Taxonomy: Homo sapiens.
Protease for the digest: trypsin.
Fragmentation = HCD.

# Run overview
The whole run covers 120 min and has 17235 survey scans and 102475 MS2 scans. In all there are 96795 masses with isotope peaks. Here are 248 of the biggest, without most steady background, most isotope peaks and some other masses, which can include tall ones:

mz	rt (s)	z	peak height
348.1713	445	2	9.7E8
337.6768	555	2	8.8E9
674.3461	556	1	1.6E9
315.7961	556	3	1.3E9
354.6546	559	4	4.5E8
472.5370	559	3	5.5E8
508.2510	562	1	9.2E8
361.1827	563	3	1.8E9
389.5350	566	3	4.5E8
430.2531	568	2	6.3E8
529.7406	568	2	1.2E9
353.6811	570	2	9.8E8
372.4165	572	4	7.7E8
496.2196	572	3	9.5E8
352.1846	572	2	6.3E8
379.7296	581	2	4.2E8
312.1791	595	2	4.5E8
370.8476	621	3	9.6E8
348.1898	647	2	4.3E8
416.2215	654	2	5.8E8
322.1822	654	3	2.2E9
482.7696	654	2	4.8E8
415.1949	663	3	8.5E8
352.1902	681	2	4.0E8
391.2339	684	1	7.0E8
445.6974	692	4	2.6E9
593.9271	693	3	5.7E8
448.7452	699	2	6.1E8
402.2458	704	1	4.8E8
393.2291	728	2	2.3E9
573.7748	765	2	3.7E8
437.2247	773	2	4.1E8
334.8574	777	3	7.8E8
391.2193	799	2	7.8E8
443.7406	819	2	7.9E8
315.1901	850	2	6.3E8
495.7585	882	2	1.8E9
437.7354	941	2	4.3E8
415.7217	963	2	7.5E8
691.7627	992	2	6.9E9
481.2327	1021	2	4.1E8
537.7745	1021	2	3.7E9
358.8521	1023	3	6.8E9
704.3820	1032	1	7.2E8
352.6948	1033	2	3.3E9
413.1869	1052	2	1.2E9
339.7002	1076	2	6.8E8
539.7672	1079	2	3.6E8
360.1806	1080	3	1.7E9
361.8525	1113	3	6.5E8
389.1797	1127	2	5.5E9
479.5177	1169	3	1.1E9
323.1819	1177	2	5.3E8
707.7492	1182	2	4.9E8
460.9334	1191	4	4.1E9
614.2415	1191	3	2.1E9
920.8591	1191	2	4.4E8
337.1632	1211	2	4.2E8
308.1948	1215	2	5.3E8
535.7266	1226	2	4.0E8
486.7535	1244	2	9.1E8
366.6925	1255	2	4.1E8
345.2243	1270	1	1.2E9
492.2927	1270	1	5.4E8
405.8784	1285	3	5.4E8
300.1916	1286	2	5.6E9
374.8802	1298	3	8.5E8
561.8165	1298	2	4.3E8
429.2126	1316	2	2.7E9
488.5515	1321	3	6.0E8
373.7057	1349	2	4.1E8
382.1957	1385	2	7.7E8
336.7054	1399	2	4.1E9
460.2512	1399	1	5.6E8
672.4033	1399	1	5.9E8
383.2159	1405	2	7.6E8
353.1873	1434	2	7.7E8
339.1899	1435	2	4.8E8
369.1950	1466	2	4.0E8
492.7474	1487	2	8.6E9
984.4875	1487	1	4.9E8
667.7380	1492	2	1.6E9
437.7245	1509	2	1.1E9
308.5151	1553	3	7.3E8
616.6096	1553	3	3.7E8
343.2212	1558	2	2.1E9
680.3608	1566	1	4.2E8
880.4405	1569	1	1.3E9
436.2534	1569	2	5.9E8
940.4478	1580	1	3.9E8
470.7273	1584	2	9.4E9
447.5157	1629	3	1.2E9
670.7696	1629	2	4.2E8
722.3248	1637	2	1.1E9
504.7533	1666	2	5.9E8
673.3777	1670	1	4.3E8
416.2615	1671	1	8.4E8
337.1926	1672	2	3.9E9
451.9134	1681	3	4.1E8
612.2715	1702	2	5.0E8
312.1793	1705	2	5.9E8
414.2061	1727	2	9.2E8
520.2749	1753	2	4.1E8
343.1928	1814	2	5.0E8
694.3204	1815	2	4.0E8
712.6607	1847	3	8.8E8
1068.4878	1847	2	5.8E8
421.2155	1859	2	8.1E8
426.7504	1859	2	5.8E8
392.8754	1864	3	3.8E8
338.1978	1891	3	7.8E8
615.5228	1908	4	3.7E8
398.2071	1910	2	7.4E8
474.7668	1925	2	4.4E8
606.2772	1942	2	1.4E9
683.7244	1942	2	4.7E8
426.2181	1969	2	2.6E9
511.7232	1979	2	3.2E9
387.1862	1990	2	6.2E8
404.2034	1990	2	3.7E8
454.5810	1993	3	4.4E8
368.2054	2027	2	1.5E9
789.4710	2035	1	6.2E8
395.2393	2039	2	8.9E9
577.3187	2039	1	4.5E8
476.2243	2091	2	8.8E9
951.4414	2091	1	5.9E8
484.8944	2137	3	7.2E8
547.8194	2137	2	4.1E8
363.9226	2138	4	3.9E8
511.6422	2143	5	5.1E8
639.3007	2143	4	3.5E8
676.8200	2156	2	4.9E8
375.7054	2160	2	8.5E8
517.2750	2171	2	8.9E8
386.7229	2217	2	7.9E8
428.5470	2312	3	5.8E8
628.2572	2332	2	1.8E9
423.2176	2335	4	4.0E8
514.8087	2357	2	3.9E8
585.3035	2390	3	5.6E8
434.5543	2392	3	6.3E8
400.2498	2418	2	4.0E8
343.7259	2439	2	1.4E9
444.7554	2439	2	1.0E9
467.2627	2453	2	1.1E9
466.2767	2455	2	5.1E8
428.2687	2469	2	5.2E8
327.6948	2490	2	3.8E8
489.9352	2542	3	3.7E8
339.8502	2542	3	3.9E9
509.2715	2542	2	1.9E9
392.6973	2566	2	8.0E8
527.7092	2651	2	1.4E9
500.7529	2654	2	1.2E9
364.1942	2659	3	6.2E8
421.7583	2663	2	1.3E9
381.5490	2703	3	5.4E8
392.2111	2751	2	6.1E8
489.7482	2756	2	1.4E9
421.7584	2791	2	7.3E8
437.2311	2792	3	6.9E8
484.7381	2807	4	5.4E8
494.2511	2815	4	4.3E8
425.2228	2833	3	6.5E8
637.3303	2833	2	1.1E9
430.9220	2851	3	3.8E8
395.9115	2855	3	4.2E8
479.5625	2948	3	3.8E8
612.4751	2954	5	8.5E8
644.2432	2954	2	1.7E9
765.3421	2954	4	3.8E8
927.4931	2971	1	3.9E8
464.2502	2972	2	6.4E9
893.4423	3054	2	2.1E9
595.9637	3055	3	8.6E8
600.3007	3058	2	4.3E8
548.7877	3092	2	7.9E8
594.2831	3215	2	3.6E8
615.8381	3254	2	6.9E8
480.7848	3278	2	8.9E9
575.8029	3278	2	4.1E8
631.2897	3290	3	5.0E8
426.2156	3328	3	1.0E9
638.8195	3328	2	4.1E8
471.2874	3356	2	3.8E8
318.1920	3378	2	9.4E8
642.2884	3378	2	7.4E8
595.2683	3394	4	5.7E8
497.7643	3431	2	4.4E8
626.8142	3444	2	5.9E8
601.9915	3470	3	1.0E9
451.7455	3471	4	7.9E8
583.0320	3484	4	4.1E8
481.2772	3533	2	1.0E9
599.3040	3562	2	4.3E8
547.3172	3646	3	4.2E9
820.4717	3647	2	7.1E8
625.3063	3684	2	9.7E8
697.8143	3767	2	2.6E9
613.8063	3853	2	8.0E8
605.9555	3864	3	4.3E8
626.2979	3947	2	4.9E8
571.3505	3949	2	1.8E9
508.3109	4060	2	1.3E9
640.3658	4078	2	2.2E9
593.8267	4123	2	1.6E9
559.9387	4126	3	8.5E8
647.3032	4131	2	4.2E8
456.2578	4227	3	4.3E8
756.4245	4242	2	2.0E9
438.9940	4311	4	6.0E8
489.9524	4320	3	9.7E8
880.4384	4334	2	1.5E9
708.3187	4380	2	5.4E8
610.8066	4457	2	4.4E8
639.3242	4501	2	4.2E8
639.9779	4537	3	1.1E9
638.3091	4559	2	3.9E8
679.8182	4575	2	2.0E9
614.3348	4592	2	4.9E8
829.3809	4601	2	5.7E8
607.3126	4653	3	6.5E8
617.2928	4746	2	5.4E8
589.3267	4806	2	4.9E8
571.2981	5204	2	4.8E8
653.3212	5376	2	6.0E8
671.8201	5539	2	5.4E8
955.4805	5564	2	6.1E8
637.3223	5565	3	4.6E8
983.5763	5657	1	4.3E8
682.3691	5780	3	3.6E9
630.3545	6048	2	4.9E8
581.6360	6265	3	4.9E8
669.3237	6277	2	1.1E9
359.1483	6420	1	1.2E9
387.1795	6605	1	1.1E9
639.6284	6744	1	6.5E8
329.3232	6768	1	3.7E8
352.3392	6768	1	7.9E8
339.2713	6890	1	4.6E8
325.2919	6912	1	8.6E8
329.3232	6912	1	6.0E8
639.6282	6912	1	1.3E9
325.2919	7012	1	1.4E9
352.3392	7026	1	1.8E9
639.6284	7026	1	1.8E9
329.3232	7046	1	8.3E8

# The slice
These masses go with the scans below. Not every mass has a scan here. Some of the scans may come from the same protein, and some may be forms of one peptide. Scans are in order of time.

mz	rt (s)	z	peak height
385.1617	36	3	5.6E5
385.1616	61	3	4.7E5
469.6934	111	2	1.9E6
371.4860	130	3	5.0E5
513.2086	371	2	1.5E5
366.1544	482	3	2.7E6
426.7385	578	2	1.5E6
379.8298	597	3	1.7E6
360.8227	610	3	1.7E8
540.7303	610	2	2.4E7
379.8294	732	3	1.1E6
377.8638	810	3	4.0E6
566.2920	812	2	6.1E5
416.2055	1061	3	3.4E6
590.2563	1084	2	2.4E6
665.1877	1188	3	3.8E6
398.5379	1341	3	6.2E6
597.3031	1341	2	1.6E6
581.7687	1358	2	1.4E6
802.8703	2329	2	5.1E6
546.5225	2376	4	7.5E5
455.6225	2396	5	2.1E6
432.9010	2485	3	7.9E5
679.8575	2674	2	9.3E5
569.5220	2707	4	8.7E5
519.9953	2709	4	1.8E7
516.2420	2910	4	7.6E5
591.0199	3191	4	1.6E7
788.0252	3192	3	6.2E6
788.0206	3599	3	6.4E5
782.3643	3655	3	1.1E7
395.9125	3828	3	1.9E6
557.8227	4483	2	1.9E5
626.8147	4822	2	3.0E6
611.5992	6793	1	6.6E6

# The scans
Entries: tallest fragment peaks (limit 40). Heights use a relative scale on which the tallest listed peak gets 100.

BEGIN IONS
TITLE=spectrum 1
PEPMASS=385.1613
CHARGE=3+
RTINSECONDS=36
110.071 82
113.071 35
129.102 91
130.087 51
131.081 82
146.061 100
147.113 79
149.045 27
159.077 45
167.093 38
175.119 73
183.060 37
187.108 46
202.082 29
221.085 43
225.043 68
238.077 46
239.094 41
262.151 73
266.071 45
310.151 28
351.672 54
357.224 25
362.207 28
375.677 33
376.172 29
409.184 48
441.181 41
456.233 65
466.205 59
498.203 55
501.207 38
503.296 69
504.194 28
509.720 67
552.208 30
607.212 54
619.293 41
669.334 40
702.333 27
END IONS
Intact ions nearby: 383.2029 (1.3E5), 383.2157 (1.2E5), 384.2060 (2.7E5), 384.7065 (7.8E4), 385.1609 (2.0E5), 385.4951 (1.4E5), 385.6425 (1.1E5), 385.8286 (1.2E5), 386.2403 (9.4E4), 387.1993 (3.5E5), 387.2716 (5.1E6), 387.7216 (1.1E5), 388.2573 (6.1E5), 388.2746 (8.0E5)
Best match: ASNDM[Oxidation]YH[Carbamidomethyl]SR
Match confidence: good, 90%
Close rivals: n/a
From: Cystatin-C (CST3, P01034)
Marked peaks: 110.071 [Imm-H], 131.081 [a2], 262.151 [y2], 175.119 [y1], 456.233 [y3], 466.205 [y7-CH4SO 2+], 498.203 [y7 2+], 409.184 [y6-CH4SO 2+], 159.077 [b2], 441.181 [y6 2+], 619.293 [y4], 310.151 [y4 2+], 702.333 [y5-CH4SO]

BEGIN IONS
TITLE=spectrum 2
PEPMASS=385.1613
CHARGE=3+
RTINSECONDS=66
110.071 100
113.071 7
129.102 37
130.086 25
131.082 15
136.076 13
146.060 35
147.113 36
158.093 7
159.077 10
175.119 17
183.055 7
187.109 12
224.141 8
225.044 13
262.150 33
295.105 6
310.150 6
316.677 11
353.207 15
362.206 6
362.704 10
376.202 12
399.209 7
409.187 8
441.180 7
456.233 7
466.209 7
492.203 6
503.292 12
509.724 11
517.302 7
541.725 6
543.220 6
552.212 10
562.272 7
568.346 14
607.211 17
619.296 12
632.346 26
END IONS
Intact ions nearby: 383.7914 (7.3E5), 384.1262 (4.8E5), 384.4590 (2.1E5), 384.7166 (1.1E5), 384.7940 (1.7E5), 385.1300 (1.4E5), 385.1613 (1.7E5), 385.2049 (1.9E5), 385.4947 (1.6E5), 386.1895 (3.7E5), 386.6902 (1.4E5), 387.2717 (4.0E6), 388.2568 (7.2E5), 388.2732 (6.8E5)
Same precursor as scan 1. The peaks in common include that scan's b2, y1, y2, y3, y4, y4 2+ and y6 2+.
Best match: ASNDM[Oxidation]YH[Carbamidomethyl]SR
Match confidence: fair, 75%
Close rivals: other (speculative, 25%)
From: Cystatin-C (CST3, P01034), if the peptide is right
Marked peaks: 110.071 [Imm-H], 262.150 [y2], 175.119 [y1], 131.082 [a2], 136.076 [Imm-Y], 619.296 [y4], 509.724 [y8-CH4SO 2+], 159.077 [b2], 441.180 [y6 2+], 456.233 [y3], 158.093 [y1-NH3], 310.150 [y4 2+], 541.725 [y8 2+]

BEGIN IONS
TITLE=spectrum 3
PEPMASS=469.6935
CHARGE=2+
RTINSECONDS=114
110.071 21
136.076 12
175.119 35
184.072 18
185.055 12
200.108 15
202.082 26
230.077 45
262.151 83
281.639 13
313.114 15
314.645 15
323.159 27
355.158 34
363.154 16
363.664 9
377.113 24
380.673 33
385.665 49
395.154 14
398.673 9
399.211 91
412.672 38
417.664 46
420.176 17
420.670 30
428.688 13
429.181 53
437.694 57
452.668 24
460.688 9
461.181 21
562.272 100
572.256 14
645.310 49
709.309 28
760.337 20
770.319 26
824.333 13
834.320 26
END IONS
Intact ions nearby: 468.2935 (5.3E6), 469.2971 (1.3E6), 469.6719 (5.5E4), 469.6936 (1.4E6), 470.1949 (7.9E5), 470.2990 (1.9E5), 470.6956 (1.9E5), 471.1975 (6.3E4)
Best match: NDM[Oxidation]YHSR
Match confidence: firm, 99%
Close rivals: n/a
From: Cystatin-C (CST3, P01034)
Marked peaks: 562.272 [y4], 399.211 [y3], 262.151 [y2], 437.694 [precursor-CH4SO 2+], 645.310 [y5-CH4SO], 230.077 [b2], 412.672 [y6 2+], 175.119 [y1], 355.158 [y5 2+], 380.673 [y6-CH4SO 2+], 709.309 [y5], 323.159 [y5-CH4SO 2+], 202.082 [a2], 377.113 [b3], 461.181 [precursor-NH3 2+], 110.071 [Imm-H], 760.337 [y6-CH4SO], 313.114 [b3-CH4SO], 281.639 [y4 2+], 824.333 [y6], 136.076 [Imm-Y], 460.688 [precursor-H2O 2+]

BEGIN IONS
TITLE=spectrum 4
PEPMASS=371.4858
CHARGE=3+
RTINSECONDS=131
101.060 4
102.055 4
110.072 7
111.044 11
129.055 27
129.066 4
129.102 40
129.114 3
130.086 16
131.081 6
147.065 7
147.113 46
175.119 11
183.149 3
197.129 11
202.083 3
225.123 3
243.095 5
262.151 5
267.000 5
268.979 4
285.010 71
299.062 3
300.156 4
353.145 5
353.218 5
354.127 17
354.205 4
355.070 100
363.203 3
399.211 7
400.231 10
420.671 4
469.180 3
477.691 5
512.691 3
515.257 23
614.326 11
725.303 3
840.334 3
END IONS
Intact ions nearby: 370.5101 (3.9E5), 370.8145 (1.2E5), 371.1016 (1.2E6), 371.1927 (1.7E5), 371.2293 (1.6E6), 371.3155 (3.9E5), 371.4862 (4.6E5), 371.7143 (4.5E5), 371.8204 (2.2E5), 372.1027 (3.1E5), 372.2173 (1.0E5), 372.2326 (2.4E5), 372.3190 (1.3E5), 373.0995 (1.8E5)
Best match: ASNDM[Dioxidation]YHSR
Match confidence: tentative, 40%
Close rivals: other (tentative, 60%)
From: Cystatin-C (CST3, P01034), if the peptide is right
Marked peaks: 175.119 [y1], 399.211 [y3], 110.072 [Imm-H], 131.081 [a2], 477.691 [y7 2+], 262.151 [y2], 420.671 [y6 2+], 840.334 [y6], 469.180 [y7-NH3 2+], 512.691 [y8-NH3 2+], 725.303 [y5], 129.114 [Imm-R]

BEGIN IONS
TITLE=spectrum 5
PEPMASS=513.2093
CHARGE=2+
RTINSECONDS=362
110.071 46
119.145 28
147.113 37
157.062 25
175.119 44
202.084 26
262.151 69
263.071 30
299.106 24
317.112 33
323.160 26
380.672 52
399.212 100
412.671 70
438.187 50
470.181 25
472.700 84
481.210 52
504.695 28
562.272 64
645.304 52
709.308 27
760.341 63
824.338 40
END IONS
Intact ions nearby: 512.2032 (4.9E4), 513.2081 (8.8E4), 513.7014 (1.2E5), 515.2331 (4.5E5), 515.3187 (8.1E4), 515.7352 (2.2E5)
Compared with scan 3, the neutral mass is about 87.03 Da heavier. The peaks in common include that scan's y1, y2, y3, y4, y5, y6 and y6 2+. Moved by the same mass: scan 3's b2 to 317.112 (b3 here).
Best match: SNDM[Oxidation]YHSR
Match confidence: firm, 99%
Close rivals: n/a
From: Cystatin-C (CST3, P01034)
Marked peaks: 399.212 [y3], 412.671 [y6 2+], 262.151 [y2], 562.272 [y4], 760.341 [y6-CH4SO], 481.210 [precursor-CH4SO 2+], 380.672 [y6-CH4SO 2+], 110.071 [Imm-H], 175.119 [y1], 824.338 [y6], 317.112 [b3], 263.071 [int. DM[Oxidation]], 504.695 [precursor-NH3 2+], 709.308 [y5], 202.084 [b2]

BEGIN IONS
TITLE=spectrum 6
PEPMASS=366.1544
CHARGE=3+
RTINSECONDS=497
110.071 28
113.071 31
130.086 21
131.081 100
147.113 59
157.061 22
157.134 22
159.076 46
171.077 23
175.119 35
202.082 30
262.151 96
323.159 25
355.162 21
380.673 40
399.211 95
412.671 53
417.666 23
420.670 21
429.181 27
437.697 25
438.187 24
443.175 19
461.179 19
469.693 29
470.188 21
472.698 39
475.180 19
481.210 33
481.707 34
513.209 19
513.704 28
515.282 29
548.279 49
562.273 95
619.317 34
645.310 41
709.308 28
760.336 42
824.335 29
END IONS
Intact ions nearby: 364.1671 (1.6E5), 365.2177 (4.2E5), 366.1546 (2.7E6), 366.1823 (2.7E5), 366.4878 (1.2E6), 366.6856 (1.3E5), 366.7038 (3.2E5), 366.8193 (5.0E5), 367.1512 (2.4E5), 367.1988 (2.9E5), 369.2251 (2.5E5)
Against scan 1, the neutral mass is about 57.02 Da lighter. Shared peaks include scan 1's b2, y1 and y2. Shifted by that mass, divided by the ion's charge: that scan's y3 to 399.211, y4 to 562.273, y6 2+ to 412.671, y7 2+ to 469.693.
Best match: ASNDM[Oxidation]YHSR
Match confidence: firm, 99%
Close rivals: n/a
From: Cystatin-C (CST3, P01034)
Marked peaks: 131.081 [a2], 262.151 [y2], 562.273 [y4], 399.211 [y3], 412.671 [y6 2+], 159.076 [b2], 760.336 [y6-CH4SO], 645.310 [y5-CH4SO], 380.673 [y6-CH4SO 2+], 175.119 [y1], 481.707 [y8-CH4SO 2+ 13C], 481.210 [y8-CH4SO 2+], 202.082 [int. SN], 469.693 [y7 2+], 824.335 [y6], 110.071 [Imm-H], 709.308 [y5], 437.697 [y7-CH4SO 2+], 323.159 [y5-CH4SO 2+], 355.162 [y5 2+], 513.209 [y8 2+], 461.179 [y7-NH3 2+]

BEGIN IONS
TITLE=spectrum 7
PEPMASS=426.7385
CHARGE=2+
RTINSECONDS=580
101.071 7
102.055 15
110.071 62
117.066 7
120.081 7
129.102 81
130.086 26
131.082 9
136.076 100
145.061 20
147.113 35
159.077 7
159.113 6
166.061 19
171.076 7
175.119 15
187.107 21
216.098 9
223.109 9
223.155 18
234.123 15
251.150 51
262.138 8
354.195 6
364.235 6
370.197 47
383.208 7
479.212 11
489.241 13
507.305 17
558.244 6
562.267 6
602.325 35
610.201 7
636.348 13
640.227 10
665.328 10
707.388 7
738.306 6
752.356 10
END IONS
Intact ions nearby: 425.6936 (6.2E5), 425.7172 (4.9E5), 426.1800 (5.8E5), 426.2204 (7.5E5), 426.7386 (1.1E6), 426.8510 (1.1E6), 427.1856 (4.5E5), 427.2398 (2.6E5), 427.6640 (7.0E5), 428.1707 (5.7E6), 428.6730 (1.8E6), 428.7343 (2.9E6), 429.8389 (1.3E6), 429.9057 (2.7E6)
Best match: LHINNNK
Match confidence: fair, 65%
Close rivals: LHLNNNK (speculative, 30%)
From: SLIT and NTRK-like protein 1 (SLITRK1, Q96PX8) (or a close relative)
Marked peaks for the first candidate: 129.102 [y1-H2O], 110.071 [Imm-H], 251.150 [b2], 370.197 [y6 2+], 147.113 [y1], 602.325 [y5], 130.086 [y1-NH3], 223.155 [a2], 489.241 [y4], 364.235 [b3]

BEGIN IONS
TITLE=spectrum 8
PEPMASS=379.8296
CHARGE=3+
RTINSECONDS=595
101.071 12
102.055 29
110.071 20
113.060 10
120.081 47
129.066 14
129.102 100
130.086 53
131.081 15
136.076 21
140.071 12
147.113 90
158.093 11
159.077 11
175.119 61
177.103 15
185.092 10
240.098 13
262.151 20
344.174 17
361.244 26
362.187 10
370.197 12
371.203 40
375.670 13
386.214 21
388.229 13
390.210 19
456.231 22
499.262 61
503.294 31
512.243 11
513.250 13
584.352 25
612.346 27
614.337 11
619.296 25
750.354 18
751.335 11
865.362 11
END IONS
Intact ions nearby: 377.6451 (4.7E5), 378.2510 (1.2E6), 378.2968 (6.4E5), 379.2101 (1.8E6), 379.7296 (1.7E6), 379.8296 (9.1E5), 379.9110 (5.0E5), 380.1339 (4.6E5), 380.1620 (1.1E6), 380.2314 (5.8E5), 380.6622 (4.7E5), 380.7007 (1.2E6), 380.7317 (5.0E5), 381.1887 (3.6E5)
Compared with scan 1, this peptide measures about 16.00 Da lighter. Shared peaks include scan 1's b2, y1, y2, y3 and y4.
Best match: ASNDMYH[Carbamidomethyl]SR
Match confidence: good, 90%
Close rivals: n/a
From: Cystatin-C (CST3, P01034)
Marked peaks: 175.119 [y1], 619.296 [y4], 456.231 [y3], 136.076 [Imm-Y], 262.151 [y2], 110.071 [Imm-H], 131.081 [a2], 375.670 [y5 2+], 159.077 [b2], 158.093 [y1-NH3], 865.362 [y6]

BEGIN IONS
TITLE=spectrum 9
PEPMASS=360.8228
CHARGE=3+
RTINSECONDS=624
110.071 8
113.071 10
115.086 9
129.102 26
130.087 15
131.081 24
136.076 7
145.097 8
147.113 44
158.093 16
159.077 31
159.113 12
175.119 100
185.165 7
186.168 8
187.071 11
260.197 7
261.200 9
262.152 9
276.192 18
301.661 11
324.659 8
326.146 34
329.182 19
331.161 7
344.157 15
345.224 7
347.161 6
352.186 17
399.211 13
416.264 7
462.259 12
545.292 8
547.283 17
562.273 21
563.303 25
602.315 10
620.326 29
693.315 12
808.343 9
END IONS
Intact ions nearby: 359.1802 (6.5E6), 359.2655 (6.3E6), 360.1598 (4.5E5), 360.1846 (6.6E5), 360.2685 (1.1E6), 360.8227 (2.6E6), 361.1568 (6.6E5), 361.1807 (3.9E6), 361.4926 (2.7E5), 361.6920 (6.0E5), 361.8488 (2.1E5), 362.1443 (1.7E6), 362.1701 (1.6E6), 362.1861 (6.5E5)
Relative to scan 8, the neutral mass is about 57.02 Da lighter. Recurring here: that scan's b2, y1 and y2. Moved by the same mass, divided by the ion's charge: scan 8's y3 to 399.211, y4 to 562.273, y5 2+ to 347.161, y6 to 808.343.
Best match: ASNDMYHSR
Match confidence: firm, 99%
Close rivals: n/a
From: Cystatin-C (CST3, P01034)
Marked peaks: 175.119 [y1], 159.077 [b2], 131.081 [a2], 562.273 [y4], 158.093 [y1-NH3], 399.211 [y3], 693.315 [y5], 262.152 [y2], 808.343 [y6], 110.071 [Imm-H], 136.076 [Imm-Y], 347.161 [y5 2+]

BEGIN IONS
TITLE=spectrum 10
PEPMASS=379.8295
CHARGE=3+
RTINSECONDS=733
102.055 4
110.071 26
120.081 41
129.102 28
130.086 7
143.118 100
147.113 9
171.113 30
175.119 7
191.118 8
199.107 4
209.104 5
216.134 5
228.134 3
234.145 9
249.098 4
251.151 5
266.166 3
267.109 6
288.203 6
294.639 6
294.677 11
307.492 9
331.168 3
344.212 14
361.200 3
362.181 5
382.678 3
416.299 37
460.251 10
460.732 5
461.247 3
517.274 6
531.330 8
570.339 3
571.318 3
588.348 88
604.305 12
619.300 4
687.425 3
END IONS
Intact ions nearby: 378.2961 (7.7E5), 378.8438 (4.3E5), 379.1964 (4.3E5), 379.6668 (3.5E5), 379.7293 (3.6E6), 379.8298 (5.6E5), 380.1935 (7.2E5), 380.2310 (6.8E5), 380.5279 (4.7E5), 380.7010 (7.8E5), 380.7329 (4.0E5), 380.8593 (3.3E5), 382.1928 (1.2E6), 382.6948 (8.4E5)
Best match: not identified

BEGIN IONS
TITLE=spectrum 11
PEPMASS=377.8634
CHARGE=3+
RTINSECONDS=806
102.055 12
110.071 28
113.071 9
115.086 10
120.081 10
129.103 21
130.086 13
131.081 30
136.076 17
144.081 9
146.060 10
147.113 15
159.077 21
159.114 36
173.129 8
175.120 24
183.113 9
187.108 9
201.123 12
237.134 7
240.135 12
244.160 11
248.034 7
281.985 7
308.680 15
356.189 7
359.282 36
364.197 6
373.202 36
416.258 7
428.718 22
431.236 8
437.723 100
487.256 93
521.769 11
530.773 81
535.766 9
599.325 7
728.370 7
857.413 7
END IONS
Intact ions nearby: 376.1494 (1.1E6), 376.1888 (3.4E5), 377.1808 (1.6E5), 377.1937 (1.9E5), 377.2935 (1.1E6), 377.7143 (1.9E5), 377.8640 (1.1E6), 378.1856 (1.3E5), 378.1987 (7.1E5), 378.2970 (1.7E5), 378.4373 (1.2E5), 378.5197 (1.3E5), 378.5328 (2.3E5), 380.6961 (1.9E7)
Best match: ASVEEEGVRR
Match confidence: firm, 99%
Close rivals: n/a
From: Cystatin-C (CST3, P01034)
Marked peaks: 437.723 [y7 2+], 487.256 [y8 2+], 530.773 [y9 2+], 373.202 [y6 2+], 159.114 [int. SV-CO], 131.081 [a2], 175.120 [y1], 428.718 [y7-H2O 2+], 159.077 [b2], 308.680 [y5 2+], 102.055 [Imm-E], 240.135 [b3-H2O], 244.160 [y4 2+], 521.769 [y9-H2O 2+], 187.108 [int. SV], 857.413 [y7-NH3], 728.370 [y6-NH3], 599.325 [y5-NH3], 364.197 [y6-H2O 2+]

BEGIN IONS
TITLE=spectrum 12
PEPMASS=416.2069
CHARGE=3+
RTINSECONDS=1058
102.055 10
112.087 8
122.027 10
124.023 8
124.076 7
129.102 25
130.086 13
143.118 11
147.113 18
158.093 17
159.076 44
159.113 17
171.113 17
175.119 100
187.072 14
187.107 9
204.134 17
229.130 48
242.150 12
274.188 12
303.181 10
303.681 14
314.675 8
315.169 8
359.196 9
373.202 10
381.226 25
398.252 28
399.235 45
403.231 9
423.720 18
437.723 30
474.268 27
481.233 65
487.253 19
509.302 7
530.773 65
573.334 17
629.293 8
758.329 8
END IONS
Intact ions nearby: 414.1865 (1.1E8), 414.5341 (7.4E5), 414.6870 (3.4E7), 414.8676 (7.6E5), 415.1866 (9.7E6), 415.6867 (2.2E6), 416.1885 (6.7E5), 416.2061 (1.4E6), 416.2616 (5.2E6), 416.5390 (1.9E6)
Compared with scan 11, the neutral mass is about 115.03 Da heavier. Shared peaks include that scan's y1, y6 2+, y7 2+, y8 2+ and y9 2+.
Best match: DASVEEEGVRR
Match confidence: firm, 99%
Close rivals: n/a
From: Cystatin-C (CST3, P01034)
Marked peaks: 175.119 [y1], 530.773 [y9 2+], 159.076 [a2], 437.723 [y7 2+], 487.253 [y8 2+], 158.093 [y1-NH3], 187.072 [b2], 102.055 [Imm-E], 373.202 [y6 2+], 112.087 [Imm-R-NH3]

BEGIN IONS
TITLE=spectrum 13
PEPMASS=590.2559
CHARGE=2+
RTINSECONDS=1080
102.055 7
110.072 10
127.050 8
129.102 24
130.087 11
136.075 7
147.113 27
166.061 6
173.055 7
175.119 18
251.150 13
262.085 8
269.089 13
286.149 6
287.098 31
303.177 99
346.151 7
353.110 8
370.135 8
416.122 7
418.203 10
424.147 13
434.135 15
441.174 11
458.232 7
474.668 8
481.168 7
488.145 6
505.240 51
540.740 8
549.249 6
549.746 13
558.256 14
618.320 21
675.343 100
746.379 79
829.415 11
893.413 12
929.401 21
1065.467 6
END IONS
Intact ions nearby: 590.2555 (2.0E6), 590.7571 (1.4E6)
Best match: N[Deamidated]GNM[Oxidation]AGISDQR
Match confidence: good, 90%
Close rivals: n/a
From: Heparin cofactor 2 (SERPIND1, P05546)
Marked peaks: 675.343 [y6], 303.177 [y2], 746.379 [y7], 505.240 [y4], 287.098 [b3], 618.320 [y5], 175.119 [y1], 434.135 [b4], 558.256 [precursor-CH4SO 2+], 269.089 [b3-H2O], 893.413 [y8], 441.174 [b5-CH4SO], 829.415 [y8-CH4SO], 418.203 [y3], 370.135 [b4-CH4SO], 262.085 [int. NM[Oxidation]], 416.122 [b4-H2O], 173.055 [b2], 488.145 [b5-NH3], 286.149 [y2-NH3]

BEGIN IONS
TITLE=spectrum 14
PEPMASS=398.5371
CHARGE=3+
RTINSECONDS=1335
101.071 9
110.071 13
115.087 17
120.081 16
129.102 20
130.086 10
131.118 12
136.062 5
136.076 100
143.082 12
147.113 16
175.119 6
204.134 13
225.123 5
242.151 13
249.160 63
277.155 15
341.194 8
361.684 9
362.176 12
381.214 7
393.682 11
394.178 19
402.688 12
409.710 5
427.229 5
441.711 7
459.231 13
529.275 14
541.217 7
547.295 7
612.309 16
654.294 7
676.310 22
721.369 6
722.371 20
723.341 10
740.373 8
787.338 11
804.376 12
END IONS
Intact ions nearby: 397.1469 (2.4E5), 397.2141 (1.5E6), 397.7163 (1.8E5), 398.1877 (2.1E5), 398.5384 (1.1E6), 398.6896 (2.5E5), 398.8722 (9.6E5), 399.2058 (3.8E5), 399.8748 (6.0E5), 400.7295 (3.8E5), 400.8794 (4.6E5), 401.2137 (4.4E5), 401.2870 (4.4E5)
Best match: LYLQM[Oxidation]STHGK
Match confidence: firm, 99%
Close rivals: n/a
From: Cartilage acidic protein 1 (CRTAC1, Q9NQ79)
Marked peaks: 136.076 [Imm-Y], 249.160 [a2], 676.310 [y6], 129.102 [y1-H2O], 394.178 [y7-NH3 2+], 612.309 [y6-CH4SO], 147.113 [y1], 277.155 [b2], 529.275 [y5], 242.151 [int. LQ], 459.231 [y8 2+], 110.071 [Imm-H], 204.134 [y2], 402.688 [y7 2+], 804.376 [y7], 787.338 [y7-NH3], 393.682 [y7-H2O 2+], 130.086 [y1-NH3], 101.071 [Imm-Q], 341.194 [y3], 740.373 [y7-CH4SO], 427.229 [y8-CH4SO 2+]

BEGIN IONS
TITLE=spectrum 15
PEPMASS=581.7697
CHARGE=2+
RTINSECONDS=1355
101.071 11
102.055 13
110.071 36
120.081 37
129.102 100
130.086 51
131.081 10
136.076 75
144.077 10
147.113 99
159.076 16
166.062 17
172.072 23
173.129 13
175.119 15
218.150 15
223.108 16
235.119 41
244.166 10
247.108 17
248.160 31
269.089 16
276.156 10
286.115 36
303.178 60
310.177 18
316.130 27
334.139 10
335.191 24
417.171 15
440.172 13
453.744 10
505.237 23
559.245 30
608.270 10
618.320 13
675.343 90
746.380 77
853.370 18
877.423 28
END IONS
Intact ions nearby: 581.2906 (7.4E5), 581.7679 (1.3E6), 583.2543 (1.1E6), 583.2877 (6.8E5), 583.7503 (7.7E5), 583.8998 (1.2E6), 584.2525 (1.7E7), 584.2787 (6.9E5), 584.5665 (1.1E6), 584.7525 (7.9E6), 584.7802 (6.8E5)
Compared with scan 13, the neutral mass is about 16.97 Da lighter. Shared peaks include scan 13's y1, y2, y4, y5, y6 and y7.
Best match: NGNMAGISDQR
Match confidence: firm, 99%
Close rivals: n/a
From: Heparin cofactor 2 (SERPIND1, P05546)
Marked peaks: 675.343 [y6], 746.380 [y7], 303.178 [y2], 286.115 [b3], 877.423 [y8], 172.072 [b2], 505.237 [y4], 269.089 [b3-NH3], 175.119 [y1], 618.320 [y5], 101.071 [Imm-Q], 144.077 [a2]

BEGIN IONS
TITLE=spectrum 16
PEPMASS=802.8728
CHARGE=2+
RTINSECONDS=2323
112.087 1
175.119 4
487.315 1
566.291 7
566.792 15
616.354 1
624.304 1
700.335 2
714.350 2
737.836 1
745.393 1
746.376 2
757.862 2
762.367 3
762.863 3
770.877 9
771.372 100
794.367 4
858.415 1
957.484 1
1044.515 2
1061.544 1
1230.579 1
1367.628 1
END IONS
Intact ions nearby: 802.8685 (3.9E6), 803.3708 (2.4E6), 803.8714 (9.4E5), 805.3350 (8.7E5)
Best match: GGPM[Oxidation]DASVEEEGVRR
Match confidence: good, 85%
Close rivals: GGP[Oxidation]MDASVEEEGVRR (speculative, 5%)
From: Cystatin-C (CST3, P01034)
Marked peaks for the first candidate: 566.291 [y10 2+], 175.119 [y1], 794.367 [precursor-NH3 2+], 487.315 [y4], 745.393 [y6], 616.354 [y5], 112.087 [Imm-R-NH3]

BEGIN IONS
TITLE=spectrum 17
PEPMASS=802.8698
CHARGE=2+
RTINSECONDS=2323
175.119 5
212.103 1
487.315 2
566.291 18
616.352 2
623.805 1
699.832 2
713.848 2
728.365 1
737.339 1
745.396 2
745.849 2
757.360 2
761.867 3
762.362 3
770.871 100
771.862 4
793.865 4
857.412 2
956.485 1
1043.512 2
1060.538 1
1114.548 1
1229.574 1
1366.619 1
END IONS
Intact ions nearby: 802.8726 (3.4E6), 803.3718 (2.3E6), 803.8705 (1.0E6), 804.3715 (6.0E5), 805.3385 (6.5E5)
The same precursor as scan 16 and at about the same time. Shared peaks include that scan's y1, y4, y5, y6 and y10 2+.
Best match: GGPM[Oxidation]DASVEEEGVRR
Match confidence: good, 95%
Close rivals: n/a
From: Cystatin-C (CST3, P01034)
Marked peaks: 770.871 [precursor-CH4SO 2+], 566.291 [y10 2+], 175.119 [y1], 793.865 [precursor-H2O 2+], 1043.512 [y9-NH3], 713.848 [y13-CH4SO 2+], 487.315 [y4], 745.396 [y6], 616.352 [y5], 857.412 [y7-NH3], 745.849 [y13 2+], 728.365 [y6-NH3], 1366.619 [b14-CH4SO], 1229.574 [y11-NH3], 1060.538 [y9], 1114.548 [y10-NH3], 737.339 [y13-NH3 2+], 212.103 [b3], 956.485 [y8-NH3], 623.805 [y11 2+]

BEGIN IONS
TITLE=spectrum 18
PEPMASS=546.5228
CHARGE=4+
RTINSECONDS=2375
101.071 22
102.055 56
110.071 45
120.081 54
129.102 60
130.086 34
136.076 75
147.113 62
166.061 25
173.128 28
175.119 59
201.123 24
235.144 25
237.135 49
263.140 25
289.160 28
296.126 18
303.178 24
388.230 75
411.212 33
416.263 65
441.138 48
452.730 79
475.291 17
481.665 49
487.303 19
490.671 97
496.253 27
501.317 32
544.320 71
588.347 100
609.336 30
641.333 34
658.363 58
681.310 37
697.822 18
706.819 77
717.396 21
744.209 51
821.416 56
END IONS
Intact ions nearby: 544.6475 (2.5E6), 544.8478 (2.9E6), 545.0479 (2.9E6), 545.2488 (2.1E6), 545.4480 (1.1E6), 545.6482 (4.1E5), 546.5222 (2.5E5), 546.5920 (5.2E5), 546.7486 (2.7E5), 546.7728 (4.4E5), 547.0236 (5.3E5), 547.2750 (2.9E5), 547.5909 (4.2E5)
Best match: VYIHHM[Oxidation]SPTGGTDINGALQR
Match confidence: good, 90%
Close rivals: n/a
From: Inter-alpha-trypsin inhibitor heavy chain H5 (ITIH5, Q86UX2)
Marked peaks: 706.819 [b13 2+], 136.076 [Imm-Y], 544.320 [y5], 416.263 [y3], 175.119 [y1], 658.363 [y6], 110.071 [Imm-H], 641.333 [y6-NH3], 235.144 [a2], 263.140 [b2], 303.178 [y2], 101.071 [Imm-Q], 487.303 [y4]

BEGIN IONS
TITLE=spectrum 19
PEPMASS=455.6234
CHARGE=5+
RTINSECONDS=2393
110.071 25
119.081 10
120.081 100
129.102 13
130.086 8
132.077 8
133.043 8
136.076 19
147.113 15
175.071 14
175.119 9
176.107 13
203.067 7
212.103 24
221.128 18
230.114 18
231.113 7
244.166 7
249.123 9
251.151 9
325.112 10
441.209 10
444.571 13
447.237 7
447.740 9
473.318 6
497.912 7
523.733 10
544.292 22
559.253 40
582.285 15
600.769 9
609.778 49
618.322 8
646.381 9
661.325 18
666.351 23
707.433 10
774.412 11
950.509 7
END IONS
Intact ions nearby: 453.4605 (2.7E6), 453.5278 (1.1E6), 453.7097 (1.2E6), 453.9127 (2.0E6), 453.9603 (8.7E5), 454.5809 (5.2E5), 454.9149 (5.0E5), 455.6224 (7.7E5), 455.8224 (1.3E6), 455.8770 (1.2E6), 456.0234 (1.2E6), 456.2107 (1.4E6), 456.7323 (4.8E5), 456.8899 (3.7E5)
Best match: TQPNLDNC[Carbamidomethyl]PFHDQPHLK[Carbamidomethyl]R
Match confidence: fair, 70%
Close rivals: other (speculative, 30%)
From: Cystatin-C (CST3, P01034), if the peptide is right
Marked peaks: 120.081 [Imm-F], 110.071 [Imm-H], 212.103 [b2-H2O], 666.351 [y10 2+], 544.292 [y8 2+], 230.114 [b2], 444.571 [y10 3+], 707.433 [y5], 441.209 [b4], 251.151 [int. HL], 175.119 [y1], 133.043 [Imm-C(cam)], 497.912 [y11 3+], 950.509 [y7], 473.318 [y3]

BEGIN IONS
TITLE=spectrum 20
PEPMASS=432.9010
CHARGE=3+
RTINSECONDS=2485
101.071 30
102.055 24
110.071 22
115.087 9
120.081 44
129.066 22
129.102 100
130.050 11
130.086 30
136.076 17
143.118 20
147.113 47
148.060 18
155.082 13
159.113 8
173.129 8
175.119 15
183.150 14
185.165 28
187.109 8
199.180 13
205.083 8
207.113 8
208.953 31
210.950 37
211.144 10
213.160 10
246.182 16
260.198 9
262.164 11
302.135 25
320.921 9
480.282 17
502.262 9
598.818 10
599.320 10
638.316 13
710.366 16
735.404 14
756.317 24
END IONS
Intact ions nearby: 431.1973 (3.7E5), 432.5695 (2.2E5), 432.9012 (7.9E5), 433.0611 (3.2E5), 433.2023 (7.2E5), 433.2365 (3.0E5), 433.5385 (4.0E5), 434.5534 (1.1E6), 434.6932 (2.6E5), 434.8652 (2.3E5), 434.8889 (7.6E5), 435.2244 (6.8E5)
Best match: TKPLM[Oxidation]TEFSVK
Match confidence: good, 90%
Close rivals: n/a
From: Inter-alpha-trypsin inhibitor heavy chain H5 (ITIH5, Q86UX2)
Marked peaks: 129.102 [y1-H2O], 147.113 [y1], 120.081 [Imm-F], 130.086 [y1-NH3], 102.055 [Imm-E], 480.282 [y4], 246.182 [y2], 710.366 [y6]

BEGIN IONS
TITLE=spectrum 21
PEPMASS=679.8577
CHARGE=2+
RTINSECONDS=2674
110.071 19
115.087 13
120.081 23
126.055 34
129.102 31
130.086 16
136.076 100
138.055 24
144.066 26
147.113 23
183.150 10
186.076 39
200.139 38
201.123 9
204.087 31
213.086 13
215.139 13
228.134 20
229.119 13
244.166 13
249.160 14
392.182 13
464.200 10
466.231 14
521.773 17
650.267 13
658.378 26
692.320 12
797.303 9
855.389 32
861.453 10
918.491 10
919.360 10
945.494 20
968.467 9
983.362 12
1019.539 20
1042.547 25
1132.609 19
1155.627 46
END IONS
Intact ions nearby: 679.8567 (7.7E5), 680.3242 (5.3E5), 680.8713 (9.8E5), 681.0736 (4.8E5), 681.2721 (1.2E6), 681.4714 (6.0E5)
Best match: LPDATPTELAK, carrying O-linked sugar of composition HexNAc1 (+203.079 Da) at an undetermined site
Match confidence: good, 90%
Close rivals: n/a
From: Vitamin D-binding protein (GC, P02774)
Marked peaks: 1155.627 [Y0], 186.076 [oxonium HexNAc-H2O], 200.139 [y2-H2O], 204.087 [oxonium HexNAc], 129.102 [y1-H2O], 144.066 [oxonium HexNAc fragment], 658.378 [y6], 1042.547 [y10], 138.055 [oxonium HexNAc fragment], 147.113 [y1], 945.494 [y9], 521.773 [y10 2+], 130.086 [y1-NH3], 183.150 [a2], 201.123 [y2-NH3]

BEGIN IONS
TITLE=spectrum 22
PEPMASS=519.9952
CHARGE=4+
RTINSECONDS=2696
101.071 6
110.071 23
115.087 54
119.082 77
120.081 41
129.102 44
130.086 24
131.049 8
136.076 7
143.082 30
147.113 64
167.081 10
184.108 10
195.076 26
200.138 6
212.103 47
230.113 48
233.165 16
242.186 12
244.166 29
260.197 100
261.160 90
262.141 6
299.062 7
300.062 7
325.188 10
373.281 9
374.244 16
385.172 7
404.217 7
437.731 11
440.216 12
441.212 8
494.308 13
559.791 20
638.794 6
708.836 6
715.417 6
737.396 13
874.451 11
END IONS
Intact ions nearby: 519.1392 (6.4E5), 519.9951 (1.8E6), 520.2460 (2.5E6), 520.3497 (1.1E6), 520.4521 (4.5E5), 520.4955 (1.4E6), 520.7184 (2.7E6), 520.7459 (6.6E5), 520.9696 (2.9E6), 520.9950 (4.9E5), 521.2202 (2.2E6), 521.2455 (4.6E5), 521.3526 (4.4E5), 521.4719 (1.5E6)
Best match: TQP[Oxidation]NLDNC[Carbamidomethyl]PFHDQPHLK
Match confidence: speculative, 35%
Close rivals: other (fair, 65%)
From: Cystatin-C (CST3, P01034), if the peptide is right
Marked peaks: 260.197 [y2], 147.113 [y1], 230.113 [b2], 212.103 [b2-H2O], 129.102 [y1-H2O], 120.081 [Imm-F], 130.086 [y1-NH3], 110.071 [Imm-H], 559.791 [y9 2+], 737.396 [y6], 494.308 [y4], 242.186 [y2-H2O], 874.451 [y7], 437.731 [y7 2+], 101.071 [Imm-Q]

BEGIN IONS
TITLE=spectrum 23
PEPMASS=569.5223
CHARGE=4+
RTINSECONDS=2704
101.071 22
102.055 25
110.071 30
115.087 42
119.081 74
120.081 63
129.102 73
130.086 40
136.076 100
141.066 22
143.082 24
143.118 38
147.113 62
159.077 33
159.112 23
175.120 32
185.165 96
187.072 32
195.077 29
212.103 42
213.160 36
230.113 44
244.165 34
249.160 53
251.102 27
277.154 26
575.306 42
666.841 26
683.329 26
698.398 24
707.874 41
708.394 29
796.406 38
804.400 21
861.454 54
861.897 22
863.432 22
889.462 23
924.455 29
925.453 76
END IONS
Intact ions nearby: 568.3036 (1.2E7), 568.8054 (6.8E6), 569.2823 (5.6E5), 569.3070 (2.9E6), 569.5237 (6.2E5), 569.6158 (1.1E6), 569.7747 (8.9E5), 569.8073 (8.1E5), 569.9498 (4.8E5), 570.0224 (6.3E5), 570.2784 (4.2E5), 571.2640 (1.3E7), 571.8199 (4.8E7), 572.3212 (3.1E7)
Best match: TQPNLDNC[Carbamidomethyl]PFHDQPHLK[Carboxymethyl]R
Match confidence: speculative, 35%
Close rivals: other (fair, 65%)
From: Cystatin-C (CST3, P01034), if the peptide is right
Marked peaks: 120.081 [Imm-F], 230.113 [b2], 212.103 [b2-H2O], 175.120 [y1], 110.071 [Imm-H], 666.841 [y10 2+], 101.071 [Imm-Q]

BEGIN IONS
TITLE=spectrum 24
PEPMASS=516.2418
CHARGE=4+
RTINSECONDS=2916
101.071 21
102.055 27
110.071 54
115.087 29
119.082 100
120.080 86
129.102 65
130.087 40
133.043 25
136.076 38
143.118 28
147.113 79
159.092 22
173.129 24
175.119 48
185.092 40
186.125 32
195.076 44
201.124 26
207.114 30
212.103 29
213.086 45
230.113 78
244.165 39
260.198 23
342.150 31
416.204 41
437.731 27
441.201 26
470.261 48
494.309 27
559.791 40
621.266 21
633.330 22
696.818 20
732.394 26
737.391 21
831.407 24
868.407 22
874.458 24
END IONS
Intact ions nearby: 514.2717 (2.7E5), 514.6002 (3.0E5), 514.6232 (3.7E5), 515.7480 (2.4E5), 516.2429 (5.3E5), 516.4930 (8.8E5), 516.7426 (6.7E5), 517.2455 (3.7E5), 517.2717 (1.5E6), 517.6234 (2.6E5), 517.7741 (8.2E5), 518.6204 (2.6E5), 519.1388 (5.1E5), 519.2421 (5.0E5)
Best match: TQPN[Deamidated]LDNC[Carbamidomethyl]PFHDQPHLK
Match confidence: fair, 65%
Close rivals: TQPNLDN[Deamidated]C[Carbamidomethyl]PFHDQPHLK (speculative, 25%)
From: Cystatin-C (CST3, P01034)
Marked peaks for the first candidate: 120.080 [Imm-F], 147.113 [y1], 230.113 [b2], 129.102 [y1-H2O], 110.071 [Imm-H], 213.086 [b2-NH3], 559.791 [y9 2+], 130.087 [y1-NH3], 212.103 [b2-H2O], 437.731 [y7 2+], 494.309 [y4], 441.201 [int. PN[Deamidated]LD], 133.043 [Imm-C(cam)], 874.458 [y7], 260.198 [y2], 868.407 [y14 2+], 737.391 [y6], 101.071 [Imm-Q]

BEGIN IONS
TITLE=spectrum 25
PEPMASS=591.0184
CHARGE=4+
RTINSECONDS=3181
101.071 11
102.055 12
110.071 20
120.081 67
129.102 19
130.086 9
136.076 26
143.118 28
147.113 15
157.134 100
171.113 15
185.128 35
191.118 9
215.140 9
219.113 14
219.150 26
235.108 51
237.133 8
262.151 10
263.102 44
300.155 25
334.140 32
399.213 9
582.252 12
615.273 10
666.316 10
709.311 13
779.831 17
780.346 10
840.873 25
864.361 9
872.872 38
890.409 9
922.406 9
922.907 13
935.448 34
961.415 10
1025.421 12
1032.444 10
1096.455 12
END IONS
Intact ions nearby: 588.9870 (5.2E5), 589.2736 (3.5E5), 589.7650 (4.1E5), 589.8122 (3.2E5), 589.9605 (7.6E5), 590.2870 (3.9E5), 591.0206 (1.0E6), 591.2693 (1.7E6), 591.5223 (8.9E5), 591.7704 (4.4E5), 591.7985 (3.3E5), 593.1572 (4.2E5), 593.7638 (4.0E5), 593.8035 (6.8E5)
Against scan 6, the neutral mass is about 1264.60 Da heavier. Shared peaks include that scan's y2, y3 and y5.
Best match: ALDFAVGEYNK[Carbamidomethyl]ASNDM[Oxidation]YHSR
Match confidence: fair, 70%
Close rivals: other (speculative, 30%)
From: Cystatin-C (CST3, P01034), if the peptide is right
Marked peaks: 157.134 [a2], 120.081 [Imm-F], 235.108 [int. DF-CO], 263.102 [int. DF], 872.872 [y14 2+], 185.128 [b2], 334.140 [int. DFA], 143.118 [int. AV-CO], 136.076 [Imm-Y], 300.155 [b3], 840.873 [y14-CH4SO 2+], 110.071 [Imm-H], 779.831 [y12 2+], 171.113 [int. AV], 219.113 [int. FA], 709.311 [y5], 922.907 [y15 2+ 13C], 582.252 [y14 3+], 102.055 [Imm-E], 1025.421 [y8], 1096.455 [y9], 961.415 [y8-CH4SO], 615.273 [y15 3+], 1032.444 [y9-CH4SO], 262.151 [y2], 864.361 [y14-NH3 2+], 399.213 [y3], 890.409 [y15-CH4SO 2+], 191.118 [int. FA-CO], 922.406 [y15 2+]

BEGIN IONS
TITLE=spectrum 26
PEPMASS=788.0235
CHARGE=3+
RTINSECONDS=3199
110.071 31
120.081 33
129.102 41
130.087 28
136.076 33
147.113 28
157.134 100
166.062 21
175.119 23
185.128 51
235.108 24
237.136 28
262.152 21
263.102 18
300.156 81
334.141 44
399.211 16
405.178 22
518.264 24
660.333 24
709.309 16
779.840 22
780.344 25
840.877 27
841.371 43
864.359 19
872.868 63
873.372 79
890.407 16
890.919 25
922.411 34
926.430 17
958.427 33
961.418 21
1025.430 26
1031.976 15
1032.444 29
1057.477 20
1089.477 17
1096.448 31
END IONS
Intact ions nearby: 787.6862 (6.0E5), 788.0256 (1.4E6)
Best match: ALDFAVGEYNK[Carboxymethyl]ASNDM[Oxidation]YHSR
Match confidence: tentative, 40%
Close rivals: other (tentative, 60%)
From: Cystatin-C (CST3, P01034), if the peptide is right
Marked peaks: 157.134 [a2], 300.156 [b3], 873.372 [y14 2+], 185.128 [b2], 334.141 [int. DFA], 841.371 [y14-CH4SO 2+], 958.427 [y16 2+], 136.076 [Imm-Y], 120.081 [Imm-F], 1096.448 [y9], 110.071 [Imm-H], 1025.430 [y8], 780.344 [y12 2+], 235.108 [int. DF-CO], 660.333 [b12-H2O 2+], 518.264 [b5], 175.119 [y1], 262.152 [y2], 961.418 [y8-CH4SO], 1057.477 [y18-CH4SO 2+], 864.359 [y14-H2O 2+], 263.102 [int. DF], 1089.477 [y18 2+], 399.211 [y3], 709.309 [y5], 1031.976 [y17 2+]

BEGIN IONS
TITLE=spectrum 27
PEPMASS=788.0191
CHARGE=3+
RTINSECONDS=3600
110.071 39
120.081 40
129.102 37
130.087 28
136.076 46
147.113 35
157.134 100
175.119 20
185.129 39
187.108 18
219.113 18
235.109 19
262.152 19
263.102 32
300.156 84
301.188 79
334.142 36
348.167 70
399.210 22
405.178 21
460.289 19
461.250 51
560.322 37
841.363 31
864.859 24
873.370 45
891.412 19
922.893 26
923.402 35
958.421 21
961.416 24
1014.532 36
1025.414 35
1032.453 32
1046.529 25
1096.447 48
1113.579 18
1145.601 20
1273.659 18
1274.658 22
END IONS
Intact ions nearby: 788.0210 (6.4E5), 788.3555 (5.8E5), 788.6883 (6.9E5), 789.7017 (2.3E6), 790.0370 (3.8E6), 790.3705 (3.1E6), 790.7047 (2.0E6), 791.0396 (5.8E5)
Against scan 6, this peptide measures about 1265.59 Da heavier. The peaks in common include that scan's y1, y2 and y3.
Best match: ALDFAVGEYNK[Carboxymethyl]ASNDM[Oxidation]YHSR
Match confidence: fair, 70%
Close rivals: other (speculative, 30%)
From: Cystatin-C (CST3, P01034), if the peptide is right
Marked peaks: 157.134 [a2], 300.156 [b3], 1096.447 [y9], 136.076 [Imm-Y], 873.370 [y14 2+], 120.081 [Imm-F], 185.129 [b2], 110.071 [Imm-H], 334.142 [int. DFA], 1025.414 [y8], 923.402 [y15 2+ 13C], 263.102 [int. DF], 1032.453 [y9-CH4SO], 841.363 [y14-CH4SO 2+], 922.893 [y15 2+], 961.416 [y8-CH4SO], 864.859 [y14-NH3 2+], 399.210 [y3], 958.421 [y16 2+], 175.119 [y1], 262.152 [y2], 235.109 [int. DF-CO], 219.113 [int. FA]

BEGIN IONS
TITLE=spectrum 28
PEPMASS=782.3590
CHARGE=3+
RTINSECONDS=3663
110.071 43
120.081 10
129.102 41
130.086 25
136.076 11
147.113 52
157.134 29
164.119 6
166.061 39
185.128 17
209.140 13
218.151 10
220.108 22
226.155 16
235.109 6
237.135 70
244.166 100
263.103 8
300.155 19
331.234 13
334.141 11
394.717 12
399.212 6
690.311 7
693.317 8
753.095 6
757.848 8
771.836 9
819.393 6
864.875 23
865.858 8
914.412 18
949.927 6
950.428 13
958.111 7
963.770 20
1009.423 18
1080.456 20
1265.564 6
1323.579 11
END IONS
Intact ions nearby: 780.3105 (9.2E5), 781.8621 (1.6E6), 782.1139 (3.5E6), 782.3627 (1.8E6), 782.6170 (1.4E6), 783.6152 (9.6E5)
Best match: ALDFAVGEYNK[Carbamidomethyl]ASNDMYHSR
Match confidence: good, 90%
Close rivals: n/a
From: Cystatin-C (CST3, P01034)
Marked peaks: 110.071 [Imm-H], 157.134 [a2], 864.875 [y14 2+], 1080.456 [y9], 300.155 [b3], 914.412 [y15 2+], 1009.423 [y8], 185.128 [b2], 950.428 [y16 2+ 13C], 136.076 [Imm-Y], 334.141 [int. DFA], 120.081 [Imm-F], 771.836 [y12 2+], 693.317 [y5], 690.311 [y11 2+], 399.212 [y3], 1265.564 [y10], 949.927 [y16 2+]

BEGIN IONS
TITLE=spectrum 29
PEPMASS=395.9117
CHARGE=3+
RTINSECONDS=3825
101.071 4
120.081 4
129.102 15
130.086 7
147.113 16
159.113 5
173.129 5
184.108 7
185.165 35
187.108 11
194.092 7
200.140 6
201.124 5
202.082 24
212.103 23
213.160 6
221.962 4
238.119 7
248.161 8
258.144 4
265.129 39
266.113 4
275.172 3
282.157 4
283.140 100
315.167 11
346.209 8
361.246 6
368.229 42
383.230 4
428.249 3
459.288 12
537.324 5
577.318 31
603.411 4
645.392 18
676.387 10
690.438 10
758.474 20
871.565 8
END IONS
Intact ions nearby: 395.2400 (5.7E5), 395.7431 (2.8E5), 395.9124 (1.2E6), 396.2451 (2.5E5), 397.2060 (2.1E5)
Best match: LSNLIK[Carboxymethyl]LAQK
Match confidence: fair, 75%
Close rivals: other (speculative, 25%)
From: Vitamin D-binding protein (GC, P02774), if the peptide is right
Marked peaks: 758.474 [y6], 645.392 [y5], 147.113 [y1], 129.102 [y1-H2O], 459.288 [y4], 315.167 [b3], 871.565 [y7], 346.209 [y3], 130.086 [y1-NH3], 201.124 [b2], 173.129 [a2], 258.144 [y2-NH3], 101.071 [Imm-Q], 275.172 [y2], 428.249 [b4]

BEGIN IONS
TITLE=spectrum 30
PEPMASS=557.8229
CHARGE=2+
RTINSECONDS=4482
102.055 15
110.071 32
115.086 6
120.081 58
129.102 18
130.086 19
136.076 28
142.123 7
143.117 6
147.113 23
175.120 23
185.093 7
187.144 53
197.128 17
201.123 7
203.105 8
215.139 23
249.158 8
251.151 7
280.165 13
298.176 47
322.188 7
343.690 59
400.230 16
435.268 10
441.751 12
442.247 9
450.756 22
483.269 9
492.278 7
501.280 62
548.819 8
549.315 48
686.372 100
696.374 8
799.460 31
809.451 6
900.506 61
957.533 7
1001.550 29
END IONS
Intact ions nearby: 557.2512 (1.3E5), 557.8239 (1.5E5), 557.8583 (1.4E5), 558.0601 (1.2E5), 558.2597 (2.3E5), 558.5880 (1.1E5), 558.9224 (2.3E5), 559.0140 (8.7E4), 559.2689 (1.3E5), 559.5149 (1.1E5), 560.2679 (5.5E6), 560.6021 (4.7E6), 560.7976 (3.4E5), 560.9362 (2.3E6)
Best match: ITTIHNLFR
Match confidence: firm, 99%
Close rivals: n/a
From: Heparin cofactor 2 (SERPIND1, P05546)
Marked peaks: 686.372 [y5], 501.280 [y8 2+], 900.506 [y7], 343.690 [y5 2+], 120.081 [Imm-F], 187.144 [a2], 549.315 [y4], 298.176 [b3-H2O], 110.071 [Imm-H], 799.460 [y6], 1001.550 [y8], 175.120 [y1], 215.139 [b2], 450.756 [y7 2+], 197.128 [b2-H2O], 400.230 [y6 2+], 441.751 [y7-H2O 2+], 435.268 [y3], 442.247 [y7-NH3 2+], 548.819 [precursor-H2O 2+], 203.105 [int. TT], 322.188 [y2], 185.093 [int. TT-H2O], 492.278 [y8-H2O 2+], 251.151 [int. IH]

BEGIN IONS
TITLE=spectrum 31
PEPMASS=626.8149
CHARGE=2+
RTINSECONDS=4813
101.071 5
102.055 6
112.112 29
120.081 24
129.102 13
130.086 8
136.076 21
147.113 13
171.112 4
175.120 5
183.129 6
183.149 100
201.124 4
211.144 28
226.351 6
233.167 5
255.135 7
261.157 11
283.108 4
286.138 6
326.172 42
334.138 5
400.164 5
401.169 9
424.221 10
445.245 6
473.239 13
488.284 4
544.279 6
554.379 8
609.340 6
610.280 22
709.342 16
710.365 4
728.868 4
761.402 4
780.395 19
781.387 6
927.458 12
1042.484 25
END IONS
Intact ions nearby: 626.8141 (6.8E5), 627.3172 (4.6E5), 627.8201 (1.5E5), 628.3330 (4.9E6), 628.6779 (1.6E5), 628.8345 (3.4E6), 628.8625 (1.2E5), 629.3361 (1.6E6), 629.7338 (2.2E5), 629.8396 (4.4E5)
Best match: [Delta:H(2)C(2)]-ALDFAVGEYNK
Match confidence: good, 90%
Close rivals: n/a
From: Cystatin-C (CST3, P01034)
Marked peaks: 183.149 [a2], 326.172 [b3], 211.144 [b2], 1042.484 [y9], 120.081 [Imm-F], 610.280 [y5], 136.076 [Imm-Y], 780.395 [y7], 709.342 [y6], 129.102 [y1-H2O], 473.239 [b4], 147.113 [y1], 927.458 [y8], 261.157 [y2], 424.221 [y3], 130.086 [y1-NH3], 102.055 [Imm-E], 286.138 [int. VGE], 544.279 [b5], 445.245 [a4], 334.138 [int. DFA], 171.112 [int. AV]

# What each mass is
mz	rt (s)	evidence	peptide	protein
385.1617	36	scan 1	ASNDM[Oxidation]YH[Carbamidomethyl]SR	CST3
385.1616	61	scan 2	ASNDM[Oxidation]YH[Carbamidomethyl]SR (uncertain)	CST3, if the peptide is right
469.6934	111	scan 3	NDM[Oxidation]YHSR	CST3
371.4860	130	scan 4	ASNDM[Dioxidation]YHSR (only a guess)	CST3, if the peptide is right
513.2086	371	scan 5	SNDM[Oxidation]YHSR	CST3
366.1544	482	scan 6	ASNDM[Oxidation]YHSR	CST3
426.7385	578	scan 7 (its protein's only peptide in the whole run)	LHINNNK (I or L uncertain)	SLITRK1 (or a close relative) (rests on one peptide)
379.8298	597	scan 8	ASNDMYH[Carbamidomethyl]SR	CST3
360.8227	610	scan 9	ASNDMYHSR	CST3
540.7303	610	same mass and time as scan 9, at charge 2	ASNDMYHSR	CST3
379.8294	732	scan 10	no label	-
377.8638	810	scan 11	ASVEEEGVRR	CST3
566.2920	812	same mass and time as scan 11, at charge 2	ASVEEEGVRR	CST3
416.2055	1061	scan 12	DASVEEEGVRR	CST3
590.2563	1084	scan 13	N[Deamidated]GNM[Oxidation]AGISDQR	SERPIND1
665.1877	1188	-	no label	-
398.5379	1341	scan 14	LYLQM[Oxidation]STHGK	CRTAC1
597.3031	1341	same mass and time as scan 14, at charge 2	LYLQM[Oxidation]STHGK	CRTAC1
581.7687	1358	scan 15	NGNMAGISDQR	SERPIND1
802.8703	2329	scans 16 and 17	GGPM[Oxidation]DASVEEEGVRR	CST3
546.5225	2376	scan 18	VYIHHM[Oxidation]SPTGGTDINGALQR	ITIH5
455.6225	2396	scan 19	TQPNLDNC[Carbamidomethyl]PFHDQPHLK[Carbamidomethyl]R (uncertain)	CST3, if the peptide is right
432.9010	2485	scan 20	TKPLM[Oxidation]TEFSVK	ITIH5
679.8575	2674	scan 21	LPDATPTELAK + O-linked sugar of composition HexNAc1 (+203.079 Da) (site open)	GC
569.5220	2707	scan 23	TQPNLDNC[Carbamidomethyl]PFHDQPHLK[Carboxymethyl]R (only a guess)	CST3, if the peptide is right
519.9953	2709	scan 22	TQP[Oxidation]NLDNC[Carbamidomethyl]PFHDQPHLK (only a guess)	CST3, if the peptide is right
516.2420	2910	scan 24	TQPN[Deamidated]LDNC[Carbamidomethyl]PFHDQPHLK (site uncertain)	CST3
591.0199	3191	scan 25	ALDFAVGEYNK[Carbamidomethyl]ASNDM[Oxidation]YHSR (uncertain)	CST3, if the peptide is right
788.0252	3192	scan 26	ALDFAVGEYNK[Carboxymethyl]ASNDM[Oxidation]YHSR (only a guess)	CST3, if the peptide is right
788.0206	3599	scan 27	ALDFAVGEYNK[Carboxymethyl]ASNDM[Oxidation]YHSR (uncertain)	CST3, if the peptide is right
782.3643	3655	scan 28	ALDFAVGEYNK[Carbamidomethyl]ASNDMYHSR	CST3
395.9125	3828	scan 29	LSNLIK[Carboxymethyl]LAQK (uncertain)	GC, if the peptide is right
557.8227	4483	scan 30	ITTIHNLFR	SERPIND1
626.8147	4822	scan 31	[Delta:H(2)C(2)]-ALDFAVGEYNK	CST3
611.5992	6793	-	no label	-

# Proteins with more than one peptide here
- Scans 1, 3, 5, 6, 8, 9, 11, 12, 16, 17, 24, 28 and 31: 9 peptides of Cystatin-C (CST3, P01034). These scans cover residues 37-71 and 102-118 of its 146 residues. Scans 2, 4, 19, 22, 23, 25, 26 and 27 may belong here too.
- Scans 13, 15 and 30: 2 peptides of Heparin cofactor 2 (SERPIND1, P05546). These scans cover residues 195-203 and 421-431 of its 499 residues.
- Scans 18 and 20: 2 peptides of Inter-alpha-trypsin inhibitor heavy chain H5 (ITIH5, Q86UX2). These scans cover residues 47-57 and 360-379 of its 942 residues.